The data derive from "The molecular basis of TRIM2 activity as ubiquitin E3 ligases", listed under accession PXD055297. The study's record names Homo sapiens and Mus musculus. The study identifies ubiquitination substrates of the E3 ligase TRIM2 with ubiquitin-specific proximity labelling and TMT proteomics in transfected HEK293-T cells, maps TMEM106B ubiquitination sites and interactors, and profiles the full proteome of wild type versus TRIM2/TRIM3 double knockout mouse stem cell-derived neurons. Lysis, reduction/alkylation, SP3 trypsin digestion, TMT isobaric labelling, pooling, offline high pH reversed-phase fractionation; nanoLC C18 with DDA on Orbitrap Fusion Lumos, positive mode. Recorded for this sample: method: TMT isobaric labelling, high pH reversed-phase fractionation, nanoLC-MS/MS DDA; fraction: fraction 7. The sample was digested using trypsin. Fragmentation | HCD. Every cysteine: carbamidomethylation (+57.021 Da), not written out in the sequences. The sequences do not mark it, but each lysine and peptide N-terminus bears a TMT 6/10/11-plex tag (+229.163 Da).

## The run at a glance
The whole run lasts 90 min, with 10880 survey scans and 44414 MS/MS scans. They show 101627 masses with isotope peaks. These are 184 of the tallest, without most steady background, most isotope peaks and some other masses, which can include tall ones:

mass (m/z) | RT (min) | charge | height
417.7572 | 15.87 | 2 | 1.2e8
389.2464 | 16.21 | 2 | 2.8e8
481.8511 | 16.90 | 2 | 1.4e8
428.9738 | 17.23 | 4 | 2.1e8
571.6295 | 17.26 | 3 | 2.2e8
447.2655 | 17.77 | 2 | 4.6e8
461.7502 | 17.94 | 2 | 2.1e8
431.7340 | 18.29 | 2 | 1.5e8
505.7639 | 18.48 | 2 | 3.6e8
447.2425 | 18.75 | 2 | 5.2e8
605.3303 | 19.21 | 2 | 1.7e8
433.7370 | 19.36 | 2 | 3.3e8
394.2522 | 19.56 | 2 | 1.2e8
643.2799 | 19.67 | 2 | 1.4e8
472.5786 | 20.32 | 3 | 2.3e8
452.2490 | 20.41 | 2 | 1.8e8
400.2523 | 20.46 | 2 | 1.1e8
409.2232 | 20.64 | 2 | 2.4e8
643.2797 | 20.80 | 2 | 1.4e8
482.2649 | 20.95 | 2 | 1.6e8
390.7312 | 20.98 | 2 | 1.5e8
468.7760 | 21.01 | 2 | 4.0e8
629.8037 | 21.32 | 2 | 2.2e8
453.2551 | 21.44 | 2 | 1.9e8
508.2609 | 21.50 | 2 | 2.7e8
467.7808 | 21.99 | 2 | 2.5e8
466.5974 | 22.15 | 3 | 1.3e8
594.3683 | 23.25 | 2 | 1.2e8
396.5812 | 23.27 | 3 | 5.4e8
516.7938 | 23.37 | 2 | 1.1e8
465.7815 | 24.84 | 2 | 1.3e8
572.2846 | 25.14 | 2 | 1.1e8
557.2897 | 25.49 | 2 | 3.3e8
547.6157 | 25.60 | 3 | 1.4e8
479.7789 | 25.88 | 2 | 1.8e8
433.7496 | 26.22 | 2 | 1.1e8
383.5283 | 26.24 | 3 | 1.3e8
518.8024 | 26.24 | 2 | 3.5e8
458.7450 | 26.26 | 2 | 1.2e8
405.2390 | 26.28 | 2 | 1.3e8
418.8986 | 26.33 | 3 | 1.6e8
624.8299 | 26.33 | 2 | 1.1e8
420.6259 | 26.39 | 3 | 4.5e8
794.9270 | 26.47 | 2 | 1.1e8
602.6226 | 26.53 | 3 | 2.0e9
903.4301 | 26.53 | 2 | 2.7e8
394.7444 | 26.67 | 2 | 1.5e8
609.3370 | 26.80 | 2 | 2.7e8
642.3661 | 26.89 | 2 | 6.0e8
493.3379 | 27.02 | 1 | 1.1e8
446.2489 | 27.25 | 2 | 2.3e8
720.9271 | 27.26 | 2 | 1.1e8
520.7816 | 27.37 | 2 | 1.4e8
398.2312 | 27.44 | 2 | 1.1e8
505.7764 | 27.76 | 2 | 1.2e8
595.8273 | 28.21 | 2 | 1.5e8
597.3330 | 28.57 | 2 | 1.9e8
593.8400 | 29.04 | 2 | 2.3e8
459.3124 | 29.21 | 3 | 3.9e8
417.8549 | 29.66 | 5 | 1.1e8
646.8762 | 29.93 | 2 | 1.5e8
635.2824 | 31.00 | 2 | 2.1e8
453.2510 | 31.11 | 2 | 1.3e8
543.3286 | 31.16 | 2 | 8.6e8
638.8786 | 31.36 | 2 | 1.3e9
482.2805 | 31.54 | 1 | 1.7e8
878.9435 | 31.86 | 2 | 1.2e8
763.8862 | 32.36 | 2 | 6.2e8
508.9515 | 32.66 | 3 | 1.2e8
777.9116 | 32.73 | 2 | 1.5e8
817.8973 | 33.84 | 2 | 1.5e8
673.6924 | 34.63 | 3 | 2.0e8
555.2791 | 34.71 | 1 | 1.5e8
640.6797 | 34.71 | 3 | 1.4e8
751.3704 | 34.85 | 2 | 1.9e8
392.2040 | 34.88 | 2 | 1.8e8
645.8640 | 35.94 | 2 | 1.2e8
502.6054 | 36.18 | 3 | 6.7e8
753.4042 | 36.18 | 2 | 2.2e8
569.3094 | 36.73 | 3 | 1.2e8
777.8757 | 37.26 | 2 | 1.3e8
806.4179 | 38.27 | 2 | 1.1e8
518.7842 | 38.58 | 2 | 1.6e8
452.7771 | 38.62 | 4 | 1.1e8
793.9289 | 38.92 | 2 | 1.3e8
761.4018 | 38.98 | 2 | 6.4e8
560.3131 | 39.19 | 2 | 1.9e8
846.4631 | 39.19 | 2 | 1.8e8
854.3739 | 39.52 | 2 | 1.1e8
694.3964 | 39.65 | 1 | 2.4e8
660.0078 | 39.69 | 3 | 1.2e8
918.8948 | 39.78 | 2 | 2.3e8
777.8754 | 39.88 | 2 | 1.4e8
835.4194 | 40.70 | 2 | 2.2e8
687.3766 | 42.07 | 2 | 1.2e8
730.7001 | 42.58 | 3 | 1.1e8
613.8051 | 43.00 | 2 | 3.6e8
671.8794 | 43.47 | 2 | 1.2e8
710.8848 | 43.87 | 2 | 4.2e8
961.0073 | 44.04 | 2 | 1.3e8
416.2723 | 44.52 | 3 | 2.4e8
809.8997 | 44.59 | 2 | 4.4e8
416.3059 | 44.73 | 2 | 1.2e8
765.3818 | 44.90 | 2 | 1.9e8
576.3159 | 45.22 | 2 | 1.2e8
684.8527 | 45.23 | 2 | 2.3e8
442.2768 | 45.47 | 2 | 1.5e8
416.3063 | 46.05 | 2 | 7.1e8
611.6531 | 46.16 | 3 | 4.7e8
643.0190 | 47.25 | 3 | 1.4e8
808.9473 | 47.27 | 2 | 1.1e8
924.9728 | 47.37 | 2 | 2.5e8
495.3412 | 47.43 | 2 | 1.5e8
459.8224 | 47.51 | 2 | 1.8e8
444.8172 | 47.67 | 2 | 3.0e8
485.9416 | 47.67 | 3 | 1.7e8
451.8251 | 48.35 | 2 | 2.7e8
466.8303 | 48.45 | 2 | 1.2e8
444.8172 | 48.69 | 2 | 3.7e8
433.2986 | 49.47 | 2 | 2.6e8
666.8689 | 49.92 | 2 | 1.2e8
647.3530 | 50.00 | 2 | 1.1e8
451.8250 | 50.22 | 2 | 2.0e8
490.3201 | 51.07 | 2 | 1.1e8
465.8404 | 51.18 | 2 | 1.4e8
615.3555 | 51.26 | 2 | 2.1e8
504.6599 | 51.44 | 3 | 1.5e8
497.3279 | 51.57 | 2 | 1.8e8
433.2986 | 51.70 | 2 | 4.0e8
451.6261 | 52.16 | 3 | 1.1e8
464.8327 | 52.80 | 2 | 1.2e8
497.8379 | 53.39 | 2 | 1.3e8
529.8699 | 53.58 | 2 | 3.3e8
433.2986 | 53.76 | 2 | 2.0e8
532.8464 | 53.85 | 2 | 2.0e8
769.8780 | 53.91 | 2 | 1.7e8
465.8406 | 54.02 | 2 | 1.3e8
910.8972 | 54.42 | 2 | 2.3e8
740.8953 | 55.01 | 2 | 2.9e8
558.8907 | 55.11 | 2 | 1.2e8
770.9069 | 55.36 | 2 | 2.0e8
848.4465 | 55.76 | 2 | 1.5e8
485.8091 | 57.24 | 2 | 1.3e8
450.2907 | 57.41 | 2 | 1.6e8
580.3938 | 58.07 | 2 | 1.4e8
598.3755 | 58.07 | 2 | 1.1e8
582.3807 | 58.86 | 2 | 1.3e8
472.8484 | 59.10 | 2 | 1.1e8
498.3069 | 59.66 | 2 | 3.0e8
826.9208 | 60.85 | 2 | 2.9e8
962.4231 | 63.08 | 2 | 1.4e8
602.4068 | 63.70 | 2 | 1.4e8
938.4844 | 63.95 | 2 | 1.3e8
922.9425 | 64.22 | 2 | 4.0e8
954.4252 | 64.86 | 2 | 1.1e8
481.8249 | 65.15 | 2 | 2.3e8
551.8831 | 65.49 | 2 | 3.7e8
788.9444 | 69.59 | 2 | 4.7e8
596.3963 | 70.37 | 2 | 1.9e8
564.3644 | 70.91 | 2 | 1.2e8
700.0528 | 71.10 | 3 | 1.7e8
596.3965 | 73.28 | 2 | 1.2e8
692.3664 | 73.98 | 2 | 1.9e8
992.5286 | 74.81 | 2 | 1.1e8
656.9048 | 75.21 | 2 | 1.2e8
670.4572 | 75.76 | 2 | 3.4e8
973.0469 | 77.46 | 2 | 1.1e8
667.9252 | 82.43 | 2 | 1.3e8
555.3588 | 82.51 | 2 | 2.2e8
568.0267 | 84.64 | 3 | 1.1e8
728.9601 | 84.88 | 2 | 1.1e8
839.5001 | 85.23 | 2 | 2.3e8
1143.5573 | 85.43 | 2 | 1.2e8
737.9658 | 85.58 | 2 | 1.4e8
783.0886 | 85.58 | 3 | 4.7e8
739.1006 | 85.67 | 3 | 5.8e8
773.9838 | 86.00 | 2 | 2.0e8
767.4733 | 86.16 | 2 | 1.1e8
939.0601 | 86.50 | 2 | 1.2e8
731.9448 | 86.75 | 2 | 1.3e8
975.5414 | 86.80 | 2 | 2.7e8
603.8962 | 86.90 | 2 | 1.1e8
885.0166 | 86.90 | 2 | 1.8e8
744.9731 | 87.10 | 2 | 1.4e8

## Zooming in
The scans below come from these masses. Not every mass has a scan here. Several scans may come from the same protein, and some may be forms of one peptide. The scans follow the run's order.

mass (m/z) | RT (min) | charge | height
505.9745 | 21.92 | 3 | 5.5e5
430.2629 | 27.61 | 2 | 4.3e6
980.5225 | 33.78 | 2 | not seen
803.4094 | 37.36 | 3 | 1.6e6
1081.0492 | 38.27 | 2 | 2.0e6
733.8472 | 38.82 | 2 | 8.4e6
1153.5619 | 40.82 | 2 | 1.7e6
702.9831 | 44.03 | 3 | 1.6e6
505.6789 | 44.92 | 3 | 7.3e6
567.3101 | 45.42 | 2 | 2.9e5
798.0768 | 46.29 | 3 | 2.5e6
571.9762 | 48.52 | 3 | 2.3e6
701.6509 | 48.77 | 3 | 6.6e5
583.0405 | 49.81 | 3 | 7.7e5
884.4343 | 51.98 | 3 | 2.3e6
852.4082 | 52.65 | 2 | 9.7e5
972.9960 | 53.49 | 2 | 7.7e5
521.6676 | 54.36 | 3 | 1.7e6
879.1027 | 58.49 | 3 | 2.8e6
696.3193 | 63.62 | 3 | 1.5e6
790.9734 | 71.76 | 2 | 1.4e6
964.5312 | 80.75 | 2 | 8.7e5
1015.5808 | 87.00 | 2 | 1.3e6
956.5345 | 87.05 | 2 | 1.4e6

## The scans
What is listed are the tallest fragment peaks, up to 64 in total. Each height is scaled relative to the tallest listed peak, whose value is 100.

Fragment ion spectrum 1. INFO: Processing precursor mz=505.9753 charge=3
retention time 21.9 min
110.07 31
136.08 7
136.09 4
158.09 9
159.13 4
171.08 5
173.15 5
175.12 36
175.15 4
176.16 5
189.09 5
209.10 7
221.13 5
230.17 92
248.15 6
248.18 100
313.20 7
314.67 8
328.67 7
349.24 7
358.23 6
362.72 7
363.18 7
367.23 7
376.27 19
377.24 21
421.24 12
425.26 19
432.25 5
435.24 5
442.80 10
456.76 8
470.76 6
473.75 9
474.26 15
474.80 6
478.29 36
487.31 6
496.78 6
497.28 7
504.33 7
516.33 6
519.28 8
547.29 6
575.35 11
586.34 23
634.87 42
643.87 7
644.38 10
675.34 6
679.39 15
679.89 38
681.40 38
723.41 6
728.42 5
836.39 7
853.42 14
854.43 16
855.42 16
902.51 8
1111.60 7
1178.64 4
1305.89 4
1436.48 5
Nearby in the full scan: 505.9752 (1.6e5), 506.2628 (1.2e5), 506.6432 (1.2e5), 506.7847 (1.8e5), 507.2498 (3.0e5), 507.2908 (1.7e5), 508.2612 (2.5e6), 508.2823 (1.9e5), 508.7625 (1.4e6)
Fragment annotation: none made
Hits: unassigned

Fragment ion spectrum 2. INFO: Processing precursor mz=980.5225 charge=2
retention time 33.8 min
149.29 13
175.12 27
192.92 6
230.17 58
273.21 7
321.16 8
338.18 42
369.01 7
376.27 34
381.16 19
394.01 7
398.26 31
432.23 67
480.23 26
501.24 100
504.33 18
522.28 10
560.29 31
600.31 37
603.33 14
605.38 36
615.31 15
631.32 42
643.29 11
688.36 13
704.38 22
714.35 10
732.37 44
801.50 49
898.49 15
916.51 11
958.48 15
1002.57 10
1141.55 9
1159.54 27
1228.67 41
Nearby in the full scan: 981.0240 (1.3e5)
Fragment annotation:
mz,ion
376.27,y(1)
504.33,y(2)
605.38,y(3)
801.50,y(5)
1002.57,y(7)
1228.67,y(9)
432.23,b(2)
560.29,b(3)
631.32,b(4)
732.37,b(5)
1159.54,b(9)
603.33,a(4)
704.38,a(5)
230.17,tag ion
Hits: {"SDQATPESNPVTQK": 0.99}
Protein: Zinc finger ZZ-type and EF-hand domain-containing protein 1 (Zzef1, Q5SSH7)

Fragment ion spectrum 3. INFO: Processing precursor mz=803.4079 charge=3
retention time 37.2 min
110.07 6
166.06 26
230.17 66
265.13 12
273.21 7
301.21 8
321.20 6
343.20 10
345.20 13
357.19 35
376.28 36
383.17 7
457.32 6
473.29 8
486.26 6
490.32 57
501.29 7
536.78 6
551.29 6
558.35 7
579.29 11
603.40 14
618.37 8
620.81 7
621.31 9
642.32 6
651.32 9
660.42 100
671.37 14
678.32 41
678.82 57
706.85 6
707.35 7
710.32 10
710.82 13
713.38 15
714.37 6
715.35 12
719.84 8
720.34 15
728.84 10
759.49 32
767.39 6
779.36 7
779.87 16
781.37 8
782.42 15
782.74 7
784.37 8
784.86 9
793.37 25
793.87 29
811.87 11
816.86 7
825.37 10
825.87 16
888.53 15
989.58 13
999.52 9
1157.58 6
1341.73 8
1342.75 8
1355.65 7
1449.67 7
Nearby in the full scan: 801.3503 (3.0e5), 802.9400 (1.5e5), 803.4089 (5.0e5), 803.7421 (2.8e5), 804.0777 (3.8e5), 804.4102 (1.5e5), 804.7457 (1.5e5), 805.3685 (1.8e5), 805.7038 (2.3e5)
Fragment annotation:
mz,ion
376.28,y(1)
490.32,y(2)
603.40,y(3)
660.42,y(4)
759.49,y(5)
888.53,y(6)
989.58,y(7)
345.20,b(1)
501.29,b(2)
713.38,b(4)
357.19,b(4)^2
1157.58,b(9)
579.29,b(9)^2
710.32,b(11)^2
825.37,b(13)^2
473.29,y(2)-NH3
767.39,b(5)-NH3
816.86,b(13)-NH3^2
230.17,tag ion
710.82,b(11)^2+i
825.87,b(13)^2+i
Hits: {"DRPDATNTGM[+15.9949]DTEVGLNK": 0.99}
Protein: Telomeric repeat-binding factor 1 (Terf1, P70371)

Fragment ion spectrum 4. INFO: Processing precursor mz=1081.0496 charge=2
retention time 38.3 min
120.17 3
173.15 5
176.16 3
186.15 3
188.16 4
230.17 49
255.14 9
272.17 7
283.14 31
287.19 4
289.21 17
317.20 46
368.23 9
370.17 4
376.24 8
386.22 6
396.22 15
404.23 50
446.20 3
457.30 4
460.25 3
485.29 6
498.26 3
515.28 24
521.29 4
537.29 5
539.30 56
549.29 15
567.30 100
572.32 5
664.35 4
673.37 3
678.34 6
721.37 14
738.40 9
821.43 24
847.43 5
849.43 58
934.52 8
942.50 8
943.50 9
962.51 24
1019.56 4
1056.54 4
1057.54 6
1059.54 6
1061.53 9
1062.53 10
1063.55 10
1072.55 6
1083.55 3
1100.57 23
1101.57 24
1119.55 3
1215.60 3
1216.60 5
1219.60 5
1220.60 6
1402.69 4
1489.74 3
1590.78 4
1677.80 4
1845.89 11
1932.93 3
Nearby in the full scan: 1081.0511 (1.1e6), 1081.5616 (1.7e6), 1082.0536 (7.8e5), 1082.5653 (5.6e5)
Fragment annotation:
mz,ion
272.17,y(2)
460.25,y(4)
942.50,y(9)
1100.57,y(11)
1215.60,y(12)
317.20,b(1)
485.29,b(3)
572.32,b(4)
673.37,b(5)
847.43,b(7)
1061.53,b(9)
1219.60,b(11)
255.14,y(2)-NH3
289.21,a(1)
457.30,a(3)
1072.55,precursor-NH3^2
230.17,tag ion
943.50,y(9)+i
1062.53,b(9)+i
1101.57,y(11)+i
1220.60,b(11)+i
Hits: {"SPASTSSVN[+0.9840]GTPGSQLSTPR": 0.99}
Protein: Serine/threonine-protein kinase DCLK1 (Dclk1, Q9JLM8)

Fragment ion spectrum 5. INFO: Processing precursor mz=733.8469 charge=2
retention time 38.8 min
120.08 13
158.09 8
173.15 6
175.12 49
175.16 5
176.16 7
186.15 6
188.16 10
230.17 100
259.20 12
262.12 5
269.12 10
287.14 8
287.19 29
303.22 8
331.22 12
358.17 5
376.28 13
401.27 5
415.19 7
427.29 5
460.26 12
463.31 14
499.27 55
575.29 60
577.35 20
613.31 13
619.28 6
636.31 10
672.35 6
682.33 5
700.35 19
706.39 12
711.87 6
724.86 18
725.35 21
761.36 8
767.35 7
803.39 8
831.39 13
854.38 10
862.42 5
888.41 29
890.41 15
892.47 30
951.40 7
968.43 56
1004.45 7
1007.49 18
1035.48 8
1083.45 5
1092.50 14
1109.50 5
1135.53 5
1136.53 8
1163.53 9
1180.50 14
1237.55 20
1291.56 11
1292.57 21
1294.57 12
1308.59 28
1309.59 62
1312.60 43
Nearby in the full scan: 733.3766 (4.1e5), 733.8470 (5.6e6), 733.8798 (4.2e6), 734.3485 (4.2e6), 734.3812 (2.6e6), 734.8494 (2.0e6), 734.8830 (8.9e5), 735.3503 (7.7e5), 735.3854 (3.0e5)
Fragment annotation:
mz,ion
175.12,y(1)
636.31,y(6)
767.35,y(7)
854.38,y(8)
968.43,y(9)
1083.45,y(10)
1180.50,y(11)
287.19,b(1)
499.27,b(3)
613.31,b(4)
700.35,b(5)
831.39,b(6)
888.41,b(7)
1035.48,b(8)
1092.50,b(9)
1163.53,b(10)
1292.57,b(11)
158.09,y(1)-NH3
287.14,y(2)-NH3
358.17,y(3)-NH3
415.19,y(4)-NH3
619.28,y(6)-NH3
951.40,y(9)-NH3
682.33,b(5)-H2O
259.20,a(1)
672.35,a(5)
803.39,a(6)
1007.49,a(8)
262.12,internal GFG
120.08,imm. F
230.17,tag ion
Hits: {"GPDNSMGFGAER": 0.99}
Protein: Cold shock domain-containing protein E1 (Csde1, Q91W50)
Apparently also in the isolation window: TEDWENSK, 2+, precursor 733.88. Ions: y(1) 376.28, b(2) 460.26, y(2) 463.31, b(3) 575.29, y(3) 577.35, y(4) 706.39, b(4) 761.36, b(5) 890.41, y(5) 892.47, b(6) 1004.45

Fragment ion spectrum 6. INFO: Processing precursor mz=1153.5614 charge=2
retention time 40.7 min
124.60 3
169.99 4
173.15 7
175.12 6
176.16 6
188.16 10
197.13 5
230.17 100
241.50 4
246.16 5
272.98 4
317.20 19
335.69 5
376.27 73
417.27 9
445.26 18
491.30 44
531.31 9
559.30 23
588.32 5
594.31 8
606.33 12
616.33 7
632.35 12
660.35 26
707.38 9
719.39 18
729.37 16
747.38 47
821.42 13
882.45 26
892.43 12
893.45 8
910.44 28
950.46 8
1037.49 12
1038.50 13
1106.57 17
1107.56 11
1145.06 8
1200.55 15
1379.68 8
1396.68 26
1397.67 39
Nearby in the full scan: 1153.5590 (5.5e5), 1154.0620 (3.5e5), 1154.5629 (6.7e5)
Fragment annotation:
mz,ion
376.27,y(1)
491.30,y(2)
606.33,y(3)
707.38,y(4)
821.42,y(5)
950.46,y(6)
1037.49,y(7)
1200.55,y(8)
1396.68,y(10)
317.20,b(1)
445.26,b(2)
559.30,b(3)
660.35,b(4)
747.38,b(5)
910.44,b(6)
1106.57,b(8)
588.32,y(3)-H2O
729.37,b(5)-H2O
892.43,b(6)-H2O
417.27,a(2)
531.31,a(3)
632.35,a(4)
719.39,a(5)
882.45,a(6)
197.13,internal PV
230.17,tag ion
1038.50,y(7)+i
1397.67,y(10)+i
Hits: {"SQNTSYPVYSENTDDK": 0.99}
Protein: Adenomatous polyposis coli protein (Apc, Q61315)

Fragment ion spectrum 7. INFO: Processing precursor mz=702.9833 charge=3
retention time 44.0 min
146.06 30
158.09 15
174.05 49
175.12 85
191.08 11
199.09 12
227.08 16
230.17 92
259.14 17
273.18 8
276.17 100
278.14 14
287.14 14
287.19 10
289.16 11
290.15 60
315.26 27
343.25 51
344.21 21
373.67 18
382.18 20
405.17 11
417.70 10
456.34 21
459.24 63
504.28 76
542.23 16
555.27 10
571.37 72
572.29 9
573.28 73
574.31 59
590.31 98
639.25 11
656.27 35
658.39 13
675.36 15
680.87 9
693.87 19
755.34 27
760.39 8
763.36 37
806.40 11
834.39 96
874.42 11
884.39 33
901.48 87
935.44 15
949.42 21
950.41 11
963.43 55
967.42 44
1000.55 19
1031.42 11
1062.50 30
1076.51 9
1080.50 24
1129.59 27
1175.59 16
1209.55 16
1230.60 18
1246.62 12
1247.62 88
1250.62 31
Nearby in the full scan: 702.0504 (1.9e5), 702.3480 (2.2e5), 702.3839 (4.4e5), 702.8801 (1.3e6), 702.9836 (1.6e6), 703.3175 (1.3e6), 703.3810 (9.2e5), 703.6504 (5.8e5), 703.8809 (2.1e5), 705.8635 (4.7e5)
Fragment annotation:
mz,ion
175.12,y(1)
290.15,y(2)
405.17,y(3)
542.23,y(4)
656.27,y(5)
755.34,y(6)
884.39,y(7)
1031.42,y(8)
287.19,b(1)
344.21,b(2)
459.24,b(3)
573.28,b(4)
763.36,b(5)
834.39,b(6)
963.43,b(7)
1076.51,b(8)
158.09,y(1)-NH3
639.25,y(5)-NH3
967.42,y(8)-CH4SO
1080.50,y(9)-CH4SO
1209.55,y(10)-CH4SO
555.27,b(4)-H2O
806.40,a(6)
935.44,a(7)
230.17,tag ion
Hits: {"GGDNW[+3.9949]AELM[+15.9949]EVNHDDR": 0.90}
Protein: Ankyrin repeat domain-containing protein 13A (Ankrd13a, Q80UP5)

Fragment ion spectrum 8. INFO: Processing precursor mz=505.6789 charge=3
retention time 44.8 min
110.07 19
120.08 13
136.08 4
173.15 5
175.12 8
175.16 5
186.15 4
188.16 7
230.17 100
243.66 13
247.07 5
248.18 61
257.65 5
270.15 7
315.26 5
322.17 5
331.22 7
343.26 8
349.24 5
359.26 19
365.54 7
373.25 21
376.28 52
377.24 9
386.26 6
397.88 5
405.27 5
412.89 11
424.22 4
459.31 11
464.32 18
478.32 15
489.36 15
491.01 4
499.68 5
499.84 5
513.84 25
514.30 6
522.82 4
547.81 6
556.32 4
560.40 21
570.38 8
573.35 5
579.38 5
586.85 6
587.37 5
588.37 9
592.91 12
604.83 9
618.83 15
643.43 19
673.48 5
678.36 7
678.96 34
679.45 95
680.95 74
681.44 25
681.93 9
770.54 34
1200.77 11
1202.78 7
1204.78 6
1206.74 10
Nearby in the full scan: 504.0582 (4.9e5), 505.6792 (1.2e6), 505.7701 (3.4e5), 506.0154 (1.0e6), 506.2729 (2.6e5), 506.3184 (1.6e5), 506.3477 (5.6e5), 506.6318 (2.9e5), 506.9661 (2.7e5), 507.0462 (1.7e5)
Fragment annotation:
mz,ion
376.28,y(1)
489.36,y(2)
560.40,y(3)
673.48,y(4)
770.54,y(5)
592.91,y(7)^2
331.22,b(1)
373.25,b(3)^2
478.32,b(5)^2
513.84,b(6)^2
570.38,b(7)^2
499.68,precursor-H2O^3
230.17,tag ion
Hits: {"TGKPIAIK": 0.99}
Protein: Cold shock domain-containing protein E1 (Csde1, Q91W50)

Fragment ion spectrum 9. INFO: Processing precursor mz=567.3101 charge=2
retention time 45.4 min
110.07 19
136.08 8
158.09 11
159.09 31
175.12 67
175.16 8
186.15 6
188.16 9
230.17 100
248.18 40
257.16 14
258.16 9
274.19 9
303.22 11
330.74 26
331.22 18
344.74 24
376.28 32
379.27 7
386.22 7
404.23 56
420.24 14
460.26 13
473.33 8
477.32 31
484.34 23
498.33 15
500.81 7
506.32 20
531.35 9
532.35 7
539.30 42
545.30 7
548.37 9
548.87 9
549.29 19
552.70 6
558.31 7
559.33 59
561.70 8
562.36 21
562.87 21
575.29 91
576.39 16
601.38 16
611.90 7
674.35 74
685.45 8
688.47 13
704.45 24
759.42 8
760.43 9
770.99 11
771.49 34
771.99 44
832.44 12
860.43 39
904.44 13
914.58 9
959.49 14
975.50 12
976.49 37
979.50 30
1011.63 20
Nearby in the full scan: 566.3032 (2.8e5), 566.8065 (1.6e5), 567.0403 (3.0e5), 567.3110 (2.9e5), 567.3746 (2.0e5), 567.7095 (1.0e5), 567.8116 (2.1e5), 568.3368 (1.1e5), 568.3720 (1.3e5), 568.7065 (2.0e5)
Fragment annotation:
mz,ion
175.12,y(1)
274.19,y(2)
559.33,y(4)
331.22,b(1)
460.26,b(2)
575.29,b(3)
674.35,b(4)
860.43,b(5)
959.49,b(6)
158.09,y(1)-NH3
257.16,y(2)-NH3
303.22,a(1)
832.44,a(5)
558.31,precursor-H2O^2
159.09,imm. W
230.17,tag ion
Hits: {"TEDVWVR": 0.99}
Protein: Adenomatous polyposis coli protein (Apc, Q61315)
Apparently also in the isolation window: TKPPLQVTK, 3+, precursor 567.04. Ions: y(1) 376.28, y(2) 477.32, y(3) 576.39, b(2) 688.47, y(4) 704.45, y(6) 914.58, y(7) 1011.63

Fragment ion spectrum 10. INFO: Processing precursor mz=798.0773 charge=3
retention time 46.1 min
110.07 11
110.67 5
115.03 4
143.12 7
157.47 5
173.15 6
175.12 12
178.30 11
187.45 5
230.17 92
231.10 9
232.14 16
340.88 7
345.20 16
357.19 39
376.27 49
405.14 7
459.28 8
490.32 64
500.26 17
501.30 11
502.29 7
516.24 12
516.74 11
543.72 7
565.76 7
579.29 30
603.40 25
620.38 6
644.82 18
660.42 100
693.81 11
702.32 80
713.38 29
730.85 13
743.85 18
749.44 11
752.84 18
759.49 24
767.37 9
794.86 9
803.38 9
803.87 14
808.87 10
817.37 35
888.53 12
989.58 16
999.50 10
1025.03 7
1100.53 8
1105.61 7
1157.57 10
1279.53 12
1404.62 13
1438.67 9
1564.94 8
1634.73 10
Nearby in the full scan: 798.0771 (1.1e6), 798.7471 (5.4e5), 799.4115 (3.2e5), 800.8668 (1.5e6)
Compared with scan 3, the neutral mass is about 15.99 Da lighter. Shared peaks include that scan's b(9)^2, y(1), y(2), y(3), y(4), y(5), y(6) and y(7). Moved by the same mass, divided by the ion's charge: scan 3's b(11)^2 to 702.32, b(13)^2 to 817.37.
Fragment annotation:
mz,ion
376.27,y(1)
490.32,y(2)
603.40,y(3)
660.42,y(4)
759.49,y(5)
888.53,y(6)
989.58,y(7)
345.20,b(1)
501.30,b(2)
713.38,b(4)
357.19,b(4)^2
999.50,b(7)
500.26,b(7)^2
1157.57,b(9)
579.29,b(9)^2
644.82,b(10)^2
702.32,b(11)^2
752.84,b(12)^2
817.37,b(13)^2
693.81,b(11)-NH3^2
743.85,b(12)-H2O^2
231.10,internal TE
405.14,internal TGMD
230.17,tag ion
Hits: {"DRPDATNTGMDTEVGLNK": 0.99}
Protein: Telomeric repeat-binding factor 1 (Terf1, P70371)

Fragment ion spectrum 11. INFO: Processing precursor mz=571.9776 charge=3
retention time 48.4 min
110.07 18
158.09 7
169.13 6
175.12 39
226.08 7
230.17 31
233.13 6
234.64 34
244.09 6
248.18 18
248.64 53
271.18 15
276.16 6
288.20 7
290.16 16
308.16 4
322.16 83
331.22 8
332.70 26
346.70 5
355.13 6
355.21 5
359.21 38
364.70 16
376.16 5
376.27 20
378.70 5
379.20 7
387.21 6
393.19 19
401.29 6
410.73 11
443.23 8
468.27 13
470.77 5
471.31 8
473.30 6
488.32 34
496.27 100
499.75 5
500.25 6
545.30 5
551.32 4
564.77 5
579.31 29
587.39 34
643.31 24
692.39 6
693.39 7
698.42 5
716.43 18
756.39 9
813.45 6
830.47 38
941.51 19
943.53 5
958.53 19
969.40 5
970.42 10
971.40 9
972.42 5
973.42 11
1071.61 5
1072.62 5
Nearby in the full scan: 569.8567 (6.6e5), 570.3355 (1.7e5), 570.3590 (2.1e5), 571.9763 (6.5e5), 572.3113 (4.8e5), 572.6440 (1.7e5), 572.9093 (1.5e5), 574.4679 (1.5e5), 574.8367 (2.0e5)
Fragment annotation:
mz,ion
175.12,y(1)
288.20,y(2)
401.29,y(3)
488.32,y(4)
587.39,y(5)
716.43,y(6)
830.47,y(7)
958.53,y(8)
1071.61,y(9)
359.21,b(1)
496.27,b(2)
248.64,b(2)^2
643.31,b(3)
322.16,b(3)^2
756.39,b(4)
378.70,b(4)^2
499.75,b(6)^2
158.09,y(1)-NH3
271.18,y(2)-NH3
698.42,y(6)-H2O
813.45,y(7)-NH3
941.51,y(8)-NH3
579.31,b(3)-CH4SO
692.39,b(4)-CH4SO
331.22,a(1)
468.27,a(2)
226.08,internal NE-H2O
244.09,internal NE
110.07,imm. H
230.17,tag ion
500.25,b(6)^2+i
1072.62,y(9)+i
Hits: {"EHM[+15.9949]IQNEVSILR": 0.99}
Protein: Serine/threonine-protein kinase DCLK1 (Dclk1, Q9JLM8)

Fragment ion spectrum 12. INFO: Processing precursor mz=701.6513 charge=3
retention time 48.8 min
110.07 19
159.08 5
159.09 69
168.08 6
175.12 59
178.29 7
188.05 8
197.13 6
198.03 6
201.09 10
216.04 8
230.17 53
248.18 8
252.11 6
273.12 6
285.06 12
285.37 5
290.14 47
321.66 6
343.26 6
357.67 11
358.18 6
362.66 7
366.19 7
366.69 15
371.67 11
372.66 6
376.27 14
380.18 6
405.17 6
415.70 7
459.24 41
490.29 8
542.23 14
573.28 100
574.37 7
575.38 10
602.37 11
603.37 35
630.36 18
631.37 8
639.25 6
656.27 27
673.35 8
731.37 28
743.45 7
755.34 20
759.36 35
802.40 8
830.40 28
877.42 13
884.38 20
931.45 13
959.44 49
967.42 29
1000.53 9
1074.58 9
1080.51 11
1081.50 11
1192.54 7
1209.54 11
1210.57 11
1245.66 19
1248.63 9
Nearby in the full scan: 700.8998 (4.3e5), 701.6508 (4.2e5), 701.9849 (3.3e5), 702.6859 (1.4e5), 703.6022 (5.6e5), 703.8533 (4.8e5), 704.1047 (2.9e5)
Compared with scan 7, the neutral mass is about 4.00 Da lighter. Shared peaks include that scan's b(4), y(1), y(2), y(3), y(4), y(5), y(6) and y(7). Moved by the same mass: scan 7's b(5) to 759.36, b(6) to 830.40, b(7) to 959.44.
Fragment annotation:
mz,ion
175.12,y(1)
290.14,y(2)
405.17,y(3)
542.23,y(4)
656.27,y(5)
755.34,y(6)
884.38,y(7)
459.24,b(3)
573.28,b(4)
759.36,b(5)
830.40,b(6)
959.44,b(7)
273.12,y(2)-NH3
639.25,y(5)-NH3
967.42,y(8)-CH4SO
1209.54,y(10)-CH4SO
731.37,a(5)
802.40,a(6)
931.45,a(7)
201.09,internal AE
252.11,internal NH
110.07,imm. H
159.09,imm. W
230.17,tag ion
Hits: {"GGDNWAELM[+15.9949]EVNHDDR": 0.99}
Protein: Ankyrin repeat domain-containing protein 13A (Ankrd13a, Q80UP5)

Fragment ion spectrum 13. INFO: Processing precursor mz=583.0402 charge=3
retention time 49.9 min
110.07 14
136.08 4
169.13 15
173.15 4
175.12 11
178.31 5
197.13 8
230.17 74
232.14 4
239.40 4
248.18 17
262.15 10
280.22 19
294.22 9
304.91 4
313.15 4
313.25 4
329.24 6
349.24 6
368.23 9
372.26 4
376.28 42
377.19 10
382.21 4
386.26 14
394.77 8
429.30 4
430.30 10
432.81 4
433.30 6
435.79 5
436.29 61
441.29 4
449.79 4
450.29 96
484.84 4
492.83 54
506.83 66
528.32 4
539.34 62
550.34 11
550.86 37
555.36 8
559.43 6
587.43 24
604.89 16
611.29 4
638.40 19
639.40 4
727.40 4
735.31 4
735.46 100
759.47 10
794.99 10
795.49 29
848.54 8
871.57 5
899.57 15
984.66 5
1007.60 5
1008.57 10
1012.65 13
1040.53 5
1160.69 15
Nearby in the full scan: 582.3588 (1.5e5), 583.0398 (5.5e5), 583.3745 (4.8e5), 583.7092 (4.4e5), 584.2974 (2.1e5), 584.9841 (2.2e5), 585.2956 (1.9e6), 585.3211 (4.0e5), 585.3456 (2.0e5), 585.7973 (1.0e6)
Fragment annotation:
mz,ion
376.28,y(1)
539.34,y(2)
638.40,y(3)
735.46,y(4)
368.23,y(4)^2
848.54,y(5)
1160.69,y(8)
587.43,b(1)
294.22,b(1)^2
386.26,b(3)^2
899.57,b(4)
450.29,b(4)^2
1012.65,b(5)
506.83,b(5)^2
555.36,b(6)^2
604.89,b(7)^2
441.29,b(4)-H2O^2
559.43,a(1)
871.57,a(4)
984.66,a(5)
169.13,internal PV-CO
197.13,internal PV
313.15,internal PSQ
136.08,imm. Y
230.17,tag ion
Hits: {"KPSQLPVYK": 0.99}
Protein: Adenomatous polyposis coli protein (Apc, Q61315)

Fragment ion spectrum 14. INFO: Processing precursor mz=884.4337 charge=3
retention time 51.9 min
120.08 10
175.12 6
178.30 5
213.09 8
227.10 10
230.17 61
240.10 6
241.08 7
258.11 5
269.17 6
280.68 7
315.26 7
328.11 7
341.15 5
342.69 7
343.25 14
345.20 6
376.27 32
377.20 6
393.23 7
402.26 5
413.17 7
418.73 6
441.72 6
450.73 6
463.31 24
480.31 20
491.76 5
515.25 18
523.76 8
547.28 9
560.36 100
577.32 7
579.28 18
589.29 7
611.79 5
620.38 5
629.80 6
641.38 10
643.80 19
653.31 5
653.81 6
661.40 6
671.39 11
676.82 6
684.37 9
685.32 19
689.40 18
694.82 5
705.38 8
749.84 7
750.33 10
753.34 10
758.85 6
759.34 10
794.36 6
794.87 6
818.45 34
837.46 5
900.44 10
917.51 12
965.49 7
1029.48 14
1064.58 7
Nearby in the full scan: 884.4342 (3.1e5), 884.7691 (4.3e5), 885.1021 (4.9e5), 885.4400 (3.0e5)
Fragment annotation:
mz,ion
376.27,y(1)
463.31,y(2)
560.36,y(3)
280.68,y(3)^2
689.40,y(4)
818.45,y(5)
917.51,y(6)
1064.58,y(7)
343.25,b(1)
480.31,b(2)
269.17,b(3)^2
684.37,b(4)
342.69,b(4)^2
900.44,b(6)
450.73,b(6)^2
1029.48,b(7)
515.25,b(7)^2
579.28,b(8)^2
643.80,b(9)^2
758.85,b(11)^2
794.36,b(12)^2
671.39,y(4)-H2O
377.20,b(5)-H2O^2
441.72,b(6)-H2O^2
965.49,b(7)-CH4SO
685.32,b(10)-H2O^2
749.84,b(11)-H2O^2
750.33,b(11)-NH3^2
315.26,a(1)
227.10,internal EP
240.10,internal EQ-H2O
258.11,internal EQ
120.08,imm. F
230.17,tag ion
Hits: {"LHGM[+15.9949]SEEQETEAFVEEPSK": 0.99}
Protein: U2 snRNP-associated SURP motif-containing protein (U2surp, Q6NV83)

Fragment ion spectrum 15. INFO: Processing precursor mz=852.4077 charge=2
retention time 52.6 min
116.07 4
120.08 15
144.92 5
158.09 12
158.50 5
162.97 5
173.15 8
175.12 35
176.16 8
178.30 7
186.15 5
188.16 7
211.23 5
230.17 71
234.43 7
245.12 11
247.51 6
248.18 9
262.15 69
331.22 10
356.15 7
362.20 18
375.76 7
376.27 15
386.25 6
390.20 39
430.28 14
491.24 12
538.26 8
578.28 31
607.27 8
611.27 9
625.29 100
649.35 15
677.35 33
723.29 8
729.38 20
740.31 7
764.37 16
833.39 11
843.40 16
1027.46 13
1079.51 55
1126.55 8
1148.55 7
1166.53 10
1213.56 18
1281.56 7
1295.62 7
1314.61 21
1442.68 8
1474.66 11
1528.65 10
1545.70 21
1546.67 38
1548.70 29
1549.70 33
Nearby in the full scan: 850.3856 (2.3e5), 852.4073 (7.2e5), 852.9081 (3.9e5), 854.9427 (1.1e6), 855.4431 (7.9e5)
Fragment annotation:
mz,ion
175.12,y(1)
262.15,y(2)
538.26,y(4)
625.29,y(5)
740.31,y(6)
1027.46,y(9)
1213.56,y(11)
1314.61,y(12)
390.20,b(1)
491.24,b(2)
578.28,b(3)
677.35,b(4)
764.37,b(5)
1079.51,b(8)
158.09,y(1)-NH3
245.12,y(2)-NH3
607.27,y(5)-H2O
723.29,y(6)-NH3
833.39,b(6)-H2O
362.20,a(1)
649.35,a(4)
843.40,precursor-H2O^2
120.08,imm. F
230.17,tag ion
Hits: {"CTSVSSLDSFESR": 0.99}
Protein: Adenomatous polyposis coli protein (Apc, Q61315)

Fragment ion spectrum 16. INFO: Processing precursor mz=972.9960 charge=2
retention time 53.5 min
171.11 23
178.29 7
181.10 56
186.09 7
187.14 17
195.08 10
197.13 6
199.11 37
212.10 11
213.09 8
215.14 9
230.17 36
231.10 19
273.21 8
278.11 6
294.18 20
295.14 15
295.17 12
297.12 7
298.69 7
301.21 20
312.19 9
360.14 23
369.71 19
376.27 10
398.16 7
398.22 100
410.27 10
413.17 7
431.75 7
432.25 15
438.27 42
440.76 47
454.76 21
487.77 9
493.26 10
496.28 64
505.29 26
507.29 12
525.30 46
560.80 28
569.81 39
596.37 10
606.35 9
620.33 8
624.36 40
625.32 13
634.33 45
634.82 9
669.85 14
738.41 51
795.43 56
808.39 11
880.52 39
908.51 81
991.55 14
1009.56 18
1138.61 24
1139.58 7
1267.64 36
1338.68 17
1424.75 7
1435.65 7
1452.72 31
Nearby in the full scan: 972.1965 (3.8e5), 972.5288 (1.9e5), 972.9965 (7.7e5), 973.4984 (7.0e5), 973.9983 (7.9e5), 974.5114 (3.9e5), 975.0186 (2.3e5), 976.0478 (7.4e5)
Fragment annotation:
mz,ion
295.17,y(2)
493.26,y(4)
301.21,b(1)
438.27,b(2)
525.30,b(3)
624.36,b(4)
738.41,b(5)
795.43,b(6)
908.51,b(7)
1009.56,b(8)
505.29,b(8)^2
1138.61,b(9)
569.81,b(9)^2
1267.64,b(10)
634.33,b(10)^2
1338.68,b(11)
669.85,b(11)^2
1452.72,b(12)
507.29,b(3)-H2O
606.35,b(4)-H2O
991.55,b(8)-H2O
496.28,b(8)-H2O^2
560.80,b(9)-H2O^2
625.32,b(10)-H2O^2
273.21,a(1)
410.27,a(2)
596.37,a(4)
880.52,a(7)
171.11,internal GI
181.10,internal PT-H2O
186.09,internal AN
187.14,internal IT-CO
197.13,internal IT-H2O
199.11,internal PT
212.10,internal NP
213.09,internal TE-H2O
215.14,internal IT
231.10,internal TE
294.18,internal PTI-H2O
312.19,internal PTI
360.14,internal TEE
230.17,tag ion
Hits: {"AHSVNGITEEANPTIY": 0.99}
Protein: Cold shock domain-containing protein E1 (Csde1, Q91W50)

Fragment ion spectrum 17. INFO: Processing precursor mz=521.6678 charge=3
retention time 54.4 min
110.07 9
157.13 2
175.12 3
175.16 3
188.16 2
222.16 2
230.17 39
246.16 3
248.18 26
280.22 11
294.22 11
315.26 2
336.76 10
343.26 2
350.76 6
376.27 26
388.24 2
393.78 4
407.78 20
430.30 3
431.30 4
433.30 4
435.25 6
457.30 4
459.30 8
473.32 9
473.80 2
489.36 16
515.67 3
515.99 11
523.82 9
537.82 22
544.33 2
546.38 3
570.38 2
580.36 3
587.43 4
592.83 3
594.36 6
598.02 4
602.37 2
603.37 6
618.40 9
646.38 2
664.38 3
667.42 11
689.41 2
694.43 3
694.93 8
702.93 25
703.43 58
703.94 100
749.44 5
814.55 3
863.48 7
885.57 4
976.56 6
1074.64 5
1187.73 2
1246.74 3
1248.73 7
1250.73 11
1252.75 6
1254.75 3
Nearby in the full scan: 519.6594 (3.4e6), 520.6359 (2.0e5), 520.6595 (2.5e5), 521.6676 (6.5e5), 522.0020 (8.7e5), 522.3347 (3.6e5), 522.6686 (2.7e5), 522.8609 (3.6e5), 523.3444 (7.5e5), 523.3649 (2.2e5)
Fragment annotation:
mz,ion
376.27,y(1)
489.36,y(2)
618.40,y(3)
749.44,y(4)
863.48,y(5)
976.56,y(6)
587.43,b(1)
294.22,b(1)^2
350.76,b(2)^2
814.55,b(3)
407.78,b(3)^2
1074.64,b(5)
537.82,b(5)^2
1187.73,b(6)
594.36,b(6)^2
515.67,precursor-H2O^3
515.99,precursor-NH3^3
230.17,tag ion
Hits: {"KINMELK": 0.80, "KLNMELK": 0.15}
Leucine and isoleucine cannot be told apart here.
Protein: Acidic leucine-rich nuclear phosphoprotein 32 family member E (Anp32e, P97822) (or a close relative)

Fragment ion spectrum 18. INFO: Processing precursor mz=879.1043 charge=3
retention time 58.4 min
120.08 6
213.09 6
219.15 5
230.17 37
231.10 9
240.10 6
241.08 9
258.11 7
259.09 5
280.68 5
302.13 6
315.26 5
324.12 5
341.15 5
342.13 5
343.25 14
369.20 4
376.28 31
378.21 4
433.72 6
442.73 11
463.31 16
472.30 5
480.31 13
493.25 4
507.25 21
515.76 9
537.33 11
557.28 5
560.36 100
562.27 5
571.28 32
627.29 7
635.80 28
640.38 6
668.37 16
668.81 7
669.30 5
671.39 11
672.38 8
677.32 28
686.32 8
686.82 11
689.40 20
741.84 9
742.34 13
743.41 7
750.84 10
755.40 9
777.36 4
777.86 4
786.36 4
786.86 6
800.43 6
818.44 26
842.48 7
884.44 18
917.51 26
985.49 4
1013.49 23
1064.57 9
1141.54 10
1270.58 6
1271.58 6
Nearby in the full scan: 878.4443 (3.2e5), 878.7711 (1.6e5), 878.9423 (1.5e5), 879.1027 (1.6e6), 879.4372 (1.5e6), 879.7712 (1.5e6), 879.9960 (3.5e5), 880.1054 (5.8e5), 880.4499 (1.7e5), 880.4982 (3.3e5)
Compared with scan 14, the neutral mass is about 15.99 Da lighter. Shared peaks include scan 14's y(1), y(2), y(3), y(3)^2, y(4), y(5), y(6) and y(7). Moved by the same mass, divided by the ion's charge: that scan's b(4) to 668.37, b(6) to 884.44, b(6)^2 to 442.73, b(7) to 1013.49, b(7)^2 to 507.25.
Fragment annotation:
mz,ion
376.28,y(1)
463.31,y(2)
560.36,y(3)
280.68,y(3)^2
689.40,y(4)
818.44,y(5)
917.51,y(6)
1064.57,y(7)
343.25,b(1)
480.31,b(2)
537.33,b(3)
668.37,b(4)
755.40,b(5)
378.21,b(5)^2
884.44,b(6)
442.73,b(6)^2
1013.49,b(7)
507.25,b(7)^2
1141.54,b(8)
571.28,b(8)^2
1270.58,b(9)
635.80,b(9)^2
686.32,b(10)^2
750.84,b(11)^2
786.36,b(12)^2
671.39,y(4)-H2O
672.38,y(4)-NH3
800.43,y(5)-H2O
369.20,b(5)-H2O^2
433.72,b(6)-H2O^2
562.27,b(8)-H2O^2
627.29,b(9)-NH3^2
677.32,b(10)-H2O^2
741.84,b(11)-H2O^2
742.34,b(11)-NH3^2
777.36,b(12)-H2O^2
777.86,b(12)-NH3^2
315.26,a(1)
640.38,a(4)
985.49,a(7)
213.09,internal ET-H2O
231.10,internal ET
240.10,internal EQ-H2O
241.08,internal EE-H2O
258.11,internal EQ
259.09,internal EE
302.13,internal TEA
120.08,imm. F
230.17,tag ion
686.82,b(10)^2+i
786.86,b(12)^2+i
1271.58,b(9)+i
Hits: {"LHGMSEEQETEAFVEEPSK": 0.99}
Protein: U2 snRNP-associated SURP motif-containing protein (U2surp, Q6NV83)

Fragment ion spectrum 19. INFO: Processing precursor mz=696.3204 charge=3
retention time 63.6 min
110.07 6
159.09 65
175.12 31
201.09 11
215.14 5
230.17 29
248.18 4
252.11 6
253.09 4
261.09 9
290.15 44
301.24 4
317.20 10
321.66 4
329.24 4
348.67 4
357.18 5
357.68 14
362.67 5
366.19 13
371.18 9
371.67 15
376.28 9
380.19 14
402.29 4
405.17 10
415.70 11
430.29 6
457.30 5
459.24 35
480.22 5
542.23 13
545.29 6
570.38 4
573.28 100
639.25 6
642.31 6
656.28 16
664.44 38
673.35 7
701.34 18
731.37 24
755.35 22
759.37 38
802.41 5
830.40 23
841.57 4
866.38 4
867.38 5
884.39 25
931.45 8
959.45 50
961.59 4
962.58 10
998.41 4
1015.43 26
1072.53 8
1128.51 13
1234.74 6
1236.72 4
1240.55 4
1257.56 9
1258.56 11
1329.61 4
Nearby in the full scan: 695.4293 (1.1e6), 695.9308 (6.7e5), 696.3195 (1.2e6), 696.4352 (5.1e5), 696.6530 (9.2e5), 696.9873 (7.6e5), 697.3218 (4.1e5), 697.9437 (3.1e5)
Against scan 12, this peptide measures about 15.99 Da lighter. The peaks in common include scan 12's b(7), y(1), y(2), y(3), y(4), y(5), y(6) and y(7).
Fragment annotation:
mz,ion
175.12,y(1)
290.15,y(2)
405.17,y(3)
542.23,y(4)
656.28,y(5)
755.35,y(6)
884.39,y(7)
1015.43,y(8)
1128.51,y(9)
1257.56,y(10)
459.24,b(3)
573.28,b(4)
759.37,b(5)
830.40,b(6)
959.45,b(7)
1072.53,b(8)
639.25,y(5)-NH3
866.38,y(7)-H2O
998.41,y(8)-NH3
545.29,a(4)
731.37,a(5)
802.41,a(6)
931.45,a(7)
201.09,internal AE
252.11,internal NH
253.09,internal HD
261.09,internal ME
480.22,internal EVNH
110.07,imm. H
159.09,imm. W
230.17,tag ion
1258.56,y(10)+i
Hits: {"GGDNWAELMEVNHDDR": 0.99}
Protein: Ankyrin repeat domain-containing protein 13A (Ankrd13a, Q80UP5)

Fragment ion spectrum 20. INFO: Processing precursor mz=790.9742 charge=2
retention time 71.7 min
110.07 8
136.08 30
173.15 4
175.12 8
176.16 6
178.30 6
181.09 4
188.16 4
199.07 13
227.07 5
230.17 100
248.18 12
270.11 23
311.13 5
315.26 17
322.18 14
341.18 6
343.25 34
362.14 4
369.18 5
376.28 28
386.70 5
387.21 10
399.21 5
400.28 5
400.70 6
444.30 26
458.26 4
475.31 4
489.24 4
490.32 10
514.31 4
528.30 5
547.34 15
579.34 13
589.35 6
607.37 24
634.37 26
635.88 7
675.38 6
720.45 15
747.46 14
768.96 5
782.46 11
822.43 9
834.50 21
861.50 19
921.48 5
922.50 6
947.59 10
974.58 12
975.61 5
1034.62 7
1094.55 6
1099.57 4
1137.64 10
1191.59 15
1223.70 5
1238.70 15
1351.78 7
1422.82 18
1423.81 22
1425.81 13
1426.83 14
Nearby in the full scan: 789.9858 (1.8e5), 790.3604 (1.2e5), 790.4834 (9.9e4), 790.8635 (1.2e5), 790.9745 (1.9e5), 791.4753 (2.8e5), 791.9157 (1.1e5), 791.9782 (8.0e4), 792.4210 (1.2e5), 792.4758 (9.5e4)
Fragment annotation:
mz,ion
376.28,y(1)
490.32,y(2)
547.34,y(3)
634.37,y(4)
747.46,y(5)
861.50,y(6)
974.58,y(7)
1137.64,y(8)
1238.70,y(9)
343.25,b(1)
444.30,b(2)
607.37,b(3)
720.45,b(4)
834.50,b(5)
947.59,b(6)
1034.62,b(7)
589.35,b(3)-H2O
315.26,a(1)
782.46,precursor-NH3^2
136.08,imm. Y
230.17,tag ion
Hits: {"LTYLNLSGNK": 0.99}
Protein: Acidic leucine-rich nuclear phosphoprotein 32 family member E (Anp32e, P97822)

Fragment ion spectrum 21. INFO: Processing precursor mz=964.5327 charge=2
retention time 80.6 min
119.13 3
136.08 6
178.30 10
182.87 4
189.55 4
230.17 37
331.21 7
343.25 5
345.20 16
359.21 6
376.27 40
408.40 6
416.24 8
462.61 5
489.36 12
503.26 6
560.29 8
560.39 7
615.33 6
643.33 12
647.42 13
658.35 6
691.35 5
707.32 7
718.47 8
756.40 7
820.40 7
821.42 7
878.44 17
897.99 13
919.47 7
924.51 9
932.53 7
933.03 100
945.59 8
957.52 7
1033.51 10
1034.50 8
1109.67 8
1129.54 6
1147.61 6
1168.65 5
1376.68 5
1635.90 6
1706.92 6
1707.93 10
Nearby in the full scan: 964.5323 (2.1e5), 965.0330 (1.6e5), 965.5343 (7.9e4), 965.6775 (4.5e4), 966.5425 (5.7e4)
Fragment annotation:
mz,ion
376.27,y(1)
489.36,y(2)
560.39,y(3)
647.42,y(4)
718.47,y(5)
945.59,y(7)
345.20,b(1)
416.24,b(2)
503.26,b(3)
560.29,b(4)
707.32,b(5)
820.40,b(6)
643.33,b(5)-CH4SO
756.40,b(6)-CH4SO
919.47,b(7)-CH4SO
1033.51,b(8)-CH4SO
932.53,precursor-CH4SO^2
136.08,imm. Y
230.17,tag ion
Hits: {"DASGM[+15.9949]LYNLASAIK": 0.99}
Protein: Serine/threonine-protein kinase DCLK1 (Dclk1, Q9JLM8)

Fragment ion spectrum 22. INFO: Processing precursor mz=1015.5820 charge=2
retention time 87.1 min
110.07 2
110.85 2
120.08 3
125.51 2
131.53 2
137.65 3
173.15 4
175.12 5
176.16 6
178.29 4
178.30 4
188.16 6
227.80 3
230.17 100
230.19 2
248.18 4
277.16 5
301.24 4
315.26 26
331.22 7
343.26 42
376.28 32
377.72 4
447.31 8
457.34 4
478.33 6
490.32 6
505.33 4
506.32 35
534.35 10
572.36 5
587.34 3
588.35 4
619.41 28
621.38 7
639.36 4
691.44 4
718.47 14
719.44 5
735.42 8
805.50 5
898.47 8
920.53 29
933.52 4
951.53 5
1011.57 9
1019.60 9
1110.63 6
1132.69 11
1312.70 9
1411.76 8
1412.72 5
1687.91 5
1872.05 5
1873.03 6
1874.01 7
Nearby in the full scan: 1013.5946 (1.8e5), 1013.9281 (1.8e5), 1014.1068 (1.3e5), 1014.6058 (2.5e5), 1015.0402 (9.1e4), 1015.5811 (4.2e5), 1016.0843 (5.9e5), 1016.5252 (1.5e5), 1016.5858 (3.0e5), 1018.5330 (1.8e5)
Fragment annotation:
mz,ion
376.28,y(1)
447.31,y(2)
534.35,y(3)
621.38,y(4)
735.42,y(5)
898.47,y(6)
1011.57,y(7)
1110.63,y(8)
1312.70,y(10)
1411.76,y(11)
1687.91,y(13)
343.26,b(1)
506.32,b(2)
619.41,b(3)
718.47,b(4)
805.50,b(5)
920.53,b(6)
1019.60,b(7)
1132.69,b(8)
315.26,a(1)
478.33,a(2)
277.16,internal YL
230.17,tag ion
Hits: {"LYLVSDVLYNSSAK": 0.99}
Protein: U2 snRNP-associated SURP motif-containing protein (U2surp, Q6NV83)

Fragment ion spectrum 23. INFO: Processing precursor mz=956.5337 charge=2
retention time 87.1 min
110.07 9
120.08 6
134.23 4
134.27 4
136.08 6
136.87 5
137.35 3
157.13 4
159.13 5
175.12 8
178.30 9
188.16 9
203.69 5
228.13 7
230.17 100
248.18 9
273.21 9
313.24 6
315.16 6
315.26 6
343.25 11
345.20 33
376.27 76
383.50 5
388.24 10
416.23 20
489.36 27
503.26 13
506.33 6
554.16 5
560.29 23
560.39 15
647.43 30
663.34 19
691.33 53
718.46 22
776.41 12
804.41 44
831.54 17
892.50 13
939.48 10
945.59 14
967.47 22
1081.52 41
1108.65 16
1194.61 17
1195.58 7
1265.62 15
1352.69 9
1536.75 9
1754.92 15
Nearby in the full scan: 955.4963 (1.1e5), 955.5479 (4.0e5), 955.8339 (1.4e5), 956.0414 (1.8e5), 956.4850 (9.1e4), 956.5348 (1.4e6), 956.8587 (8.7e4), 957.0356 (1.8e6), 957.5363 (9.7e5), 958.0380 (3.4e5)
Relative to scan 21, the neutral mass is about 16.00 Da lighter. The peaks in common include scan 21's b(3), b(4), y(1), y(2), y(3), y(4), y(5) and y(7). Shifted by that mass: that scan's b(5) to 691.33, b(6) to 804.41.
Fragment annotation:
mz,ion
376.27,y(1)
489.36,y(2)
560.39,y(3)
647.43,y(4)
718.46,y(5)
831.54,y(6)
945.59,y(7)
1108.65,y(8)
345.20,b(1)
416.23,b(2)
503.26,b(3)
560.29,b(4)
691.33,b(5)
804.41,b(6)
967.47,b(7)
1081.52,b(8)
1194.61,b(9)
1265.62,b(10)
388.24,a(2)
663.34,a(5)
939.48,a(7)
228.13,internal NL
136.08,imm. Y
230.17,tag ion
Hits: {"DASGMLYNLASAIK": 0.99}
Protein: Serine/threonine-protein kinase DCLK1 (Dclk1, Q9JLM8)

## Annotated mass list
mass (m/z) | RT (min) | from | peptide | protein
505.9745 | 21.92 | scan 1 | unlabelled | -
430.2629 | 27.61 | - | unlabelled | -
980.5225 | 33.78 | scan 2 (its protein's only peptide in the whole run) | SDQATPESNPVTQK | Zzef1 (rests on one peptide)
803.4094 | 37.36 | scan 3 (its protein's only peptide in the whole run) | DRPDATNTGM[+15.9949]DTEVGLNK | Terf1 (rests on one peptide)
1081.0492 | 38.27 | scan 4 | SPASTSSVN[+0.9840]GTPGSQLSTPR | Dclk1
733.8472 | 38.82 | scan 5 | GPDNSMGFGAER | Csde1
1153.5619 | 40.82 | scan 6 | SQNTSYPVYSENTDDK | Apc
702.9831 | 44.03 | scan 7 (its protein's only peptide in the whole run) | GGDNW[+3.9949]AELM[+15.9949]EVNHDDR | Ankrd13a (rests on one peptide)
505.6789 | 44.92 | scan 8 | TGKPIAIK | Csde1
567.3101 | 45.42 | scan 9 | TEDVWVR | Apc
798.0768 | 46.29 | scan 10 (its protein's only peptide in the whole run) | DRPDATNTGMDTEVGLNK | Terf1 (rests on one peptide)
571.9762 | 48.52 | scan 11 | EHM[+15.9949]IQNEVSILR | Dclk1
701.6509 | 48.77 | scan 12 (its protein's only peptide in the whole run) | GGDNWAELM[+15.9949]EVNHDDR | Ankrd13a (rests on one peptide)
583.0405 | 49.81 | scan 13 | KPSQLPVYK | Apc
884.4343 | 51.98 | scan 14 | LHGM[+15.9949]SEEQETEAFVEEPSK | U2surp
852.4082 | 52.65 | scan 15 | CTSVSSLDSFESR | Apc
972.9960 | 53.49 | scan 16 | AHSVNGITEEANPTIY | Csde1
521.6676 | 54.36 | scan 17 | KINMELK (I or L uncertain) | Anp32e (or a close relative)
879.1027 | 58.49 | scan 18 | LHGMSEEQETEAFVEEPSK | U2surp
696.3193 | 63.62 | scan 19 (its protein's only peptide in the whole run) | GGDNWAELMEVNHDDR | Ankrd13a (rests on one peptide)
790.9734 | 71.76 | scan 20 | LTYLNLSGNK | Anp32e
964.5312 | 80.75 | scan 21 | DASGM[+15.9949]LYNLASAIK | Dclk1
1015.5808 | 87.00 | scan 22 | LYLVSDVLYNSSAK | U2surp
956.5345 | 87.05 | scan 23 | DASGMLYNLASAIK | Dclk1

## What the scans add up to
- Scans 4, 11, 21 and 23: 3 peptides of Serine/threonine-protein kinase DCLK1 (Dclk1, Q9JLM8). These scans cover residues 307-326, 446-457 and 503-516 of its 756 residues.
- Scans 5, 8 and 16: 3 peptides of Cold shock domain-containing protein E1 (Csde1, Q91W50). These scans cover residues 79-86, 582-597 and 778-789 of its 798 residues.
- Scans 6, 9, 13 and 15: 4 peptides of Adenomatous polyposis coli protein (Apc, Q61315). These scans cover residues 1068-1083, 1386-1398, 1606-1614 and 2654-2660 of its 2845 residues.
- Scans 14, 18 and 22: 2 peptides of U2 snRNP-associated SURP motif-containing protein (U2surp, Q6NV83). These scans cover residues 512-530 and 595-608 of its 1029 residues.
- Scans 17 and 20: 2 peptides of Acidic leucine-rich nuclear phosphoprotein 32 family member E (Anp32e, P97822). These scans cover residues 6-12 and 90-99 of its 260 residues. 1 of the peptides could also come from a close relative.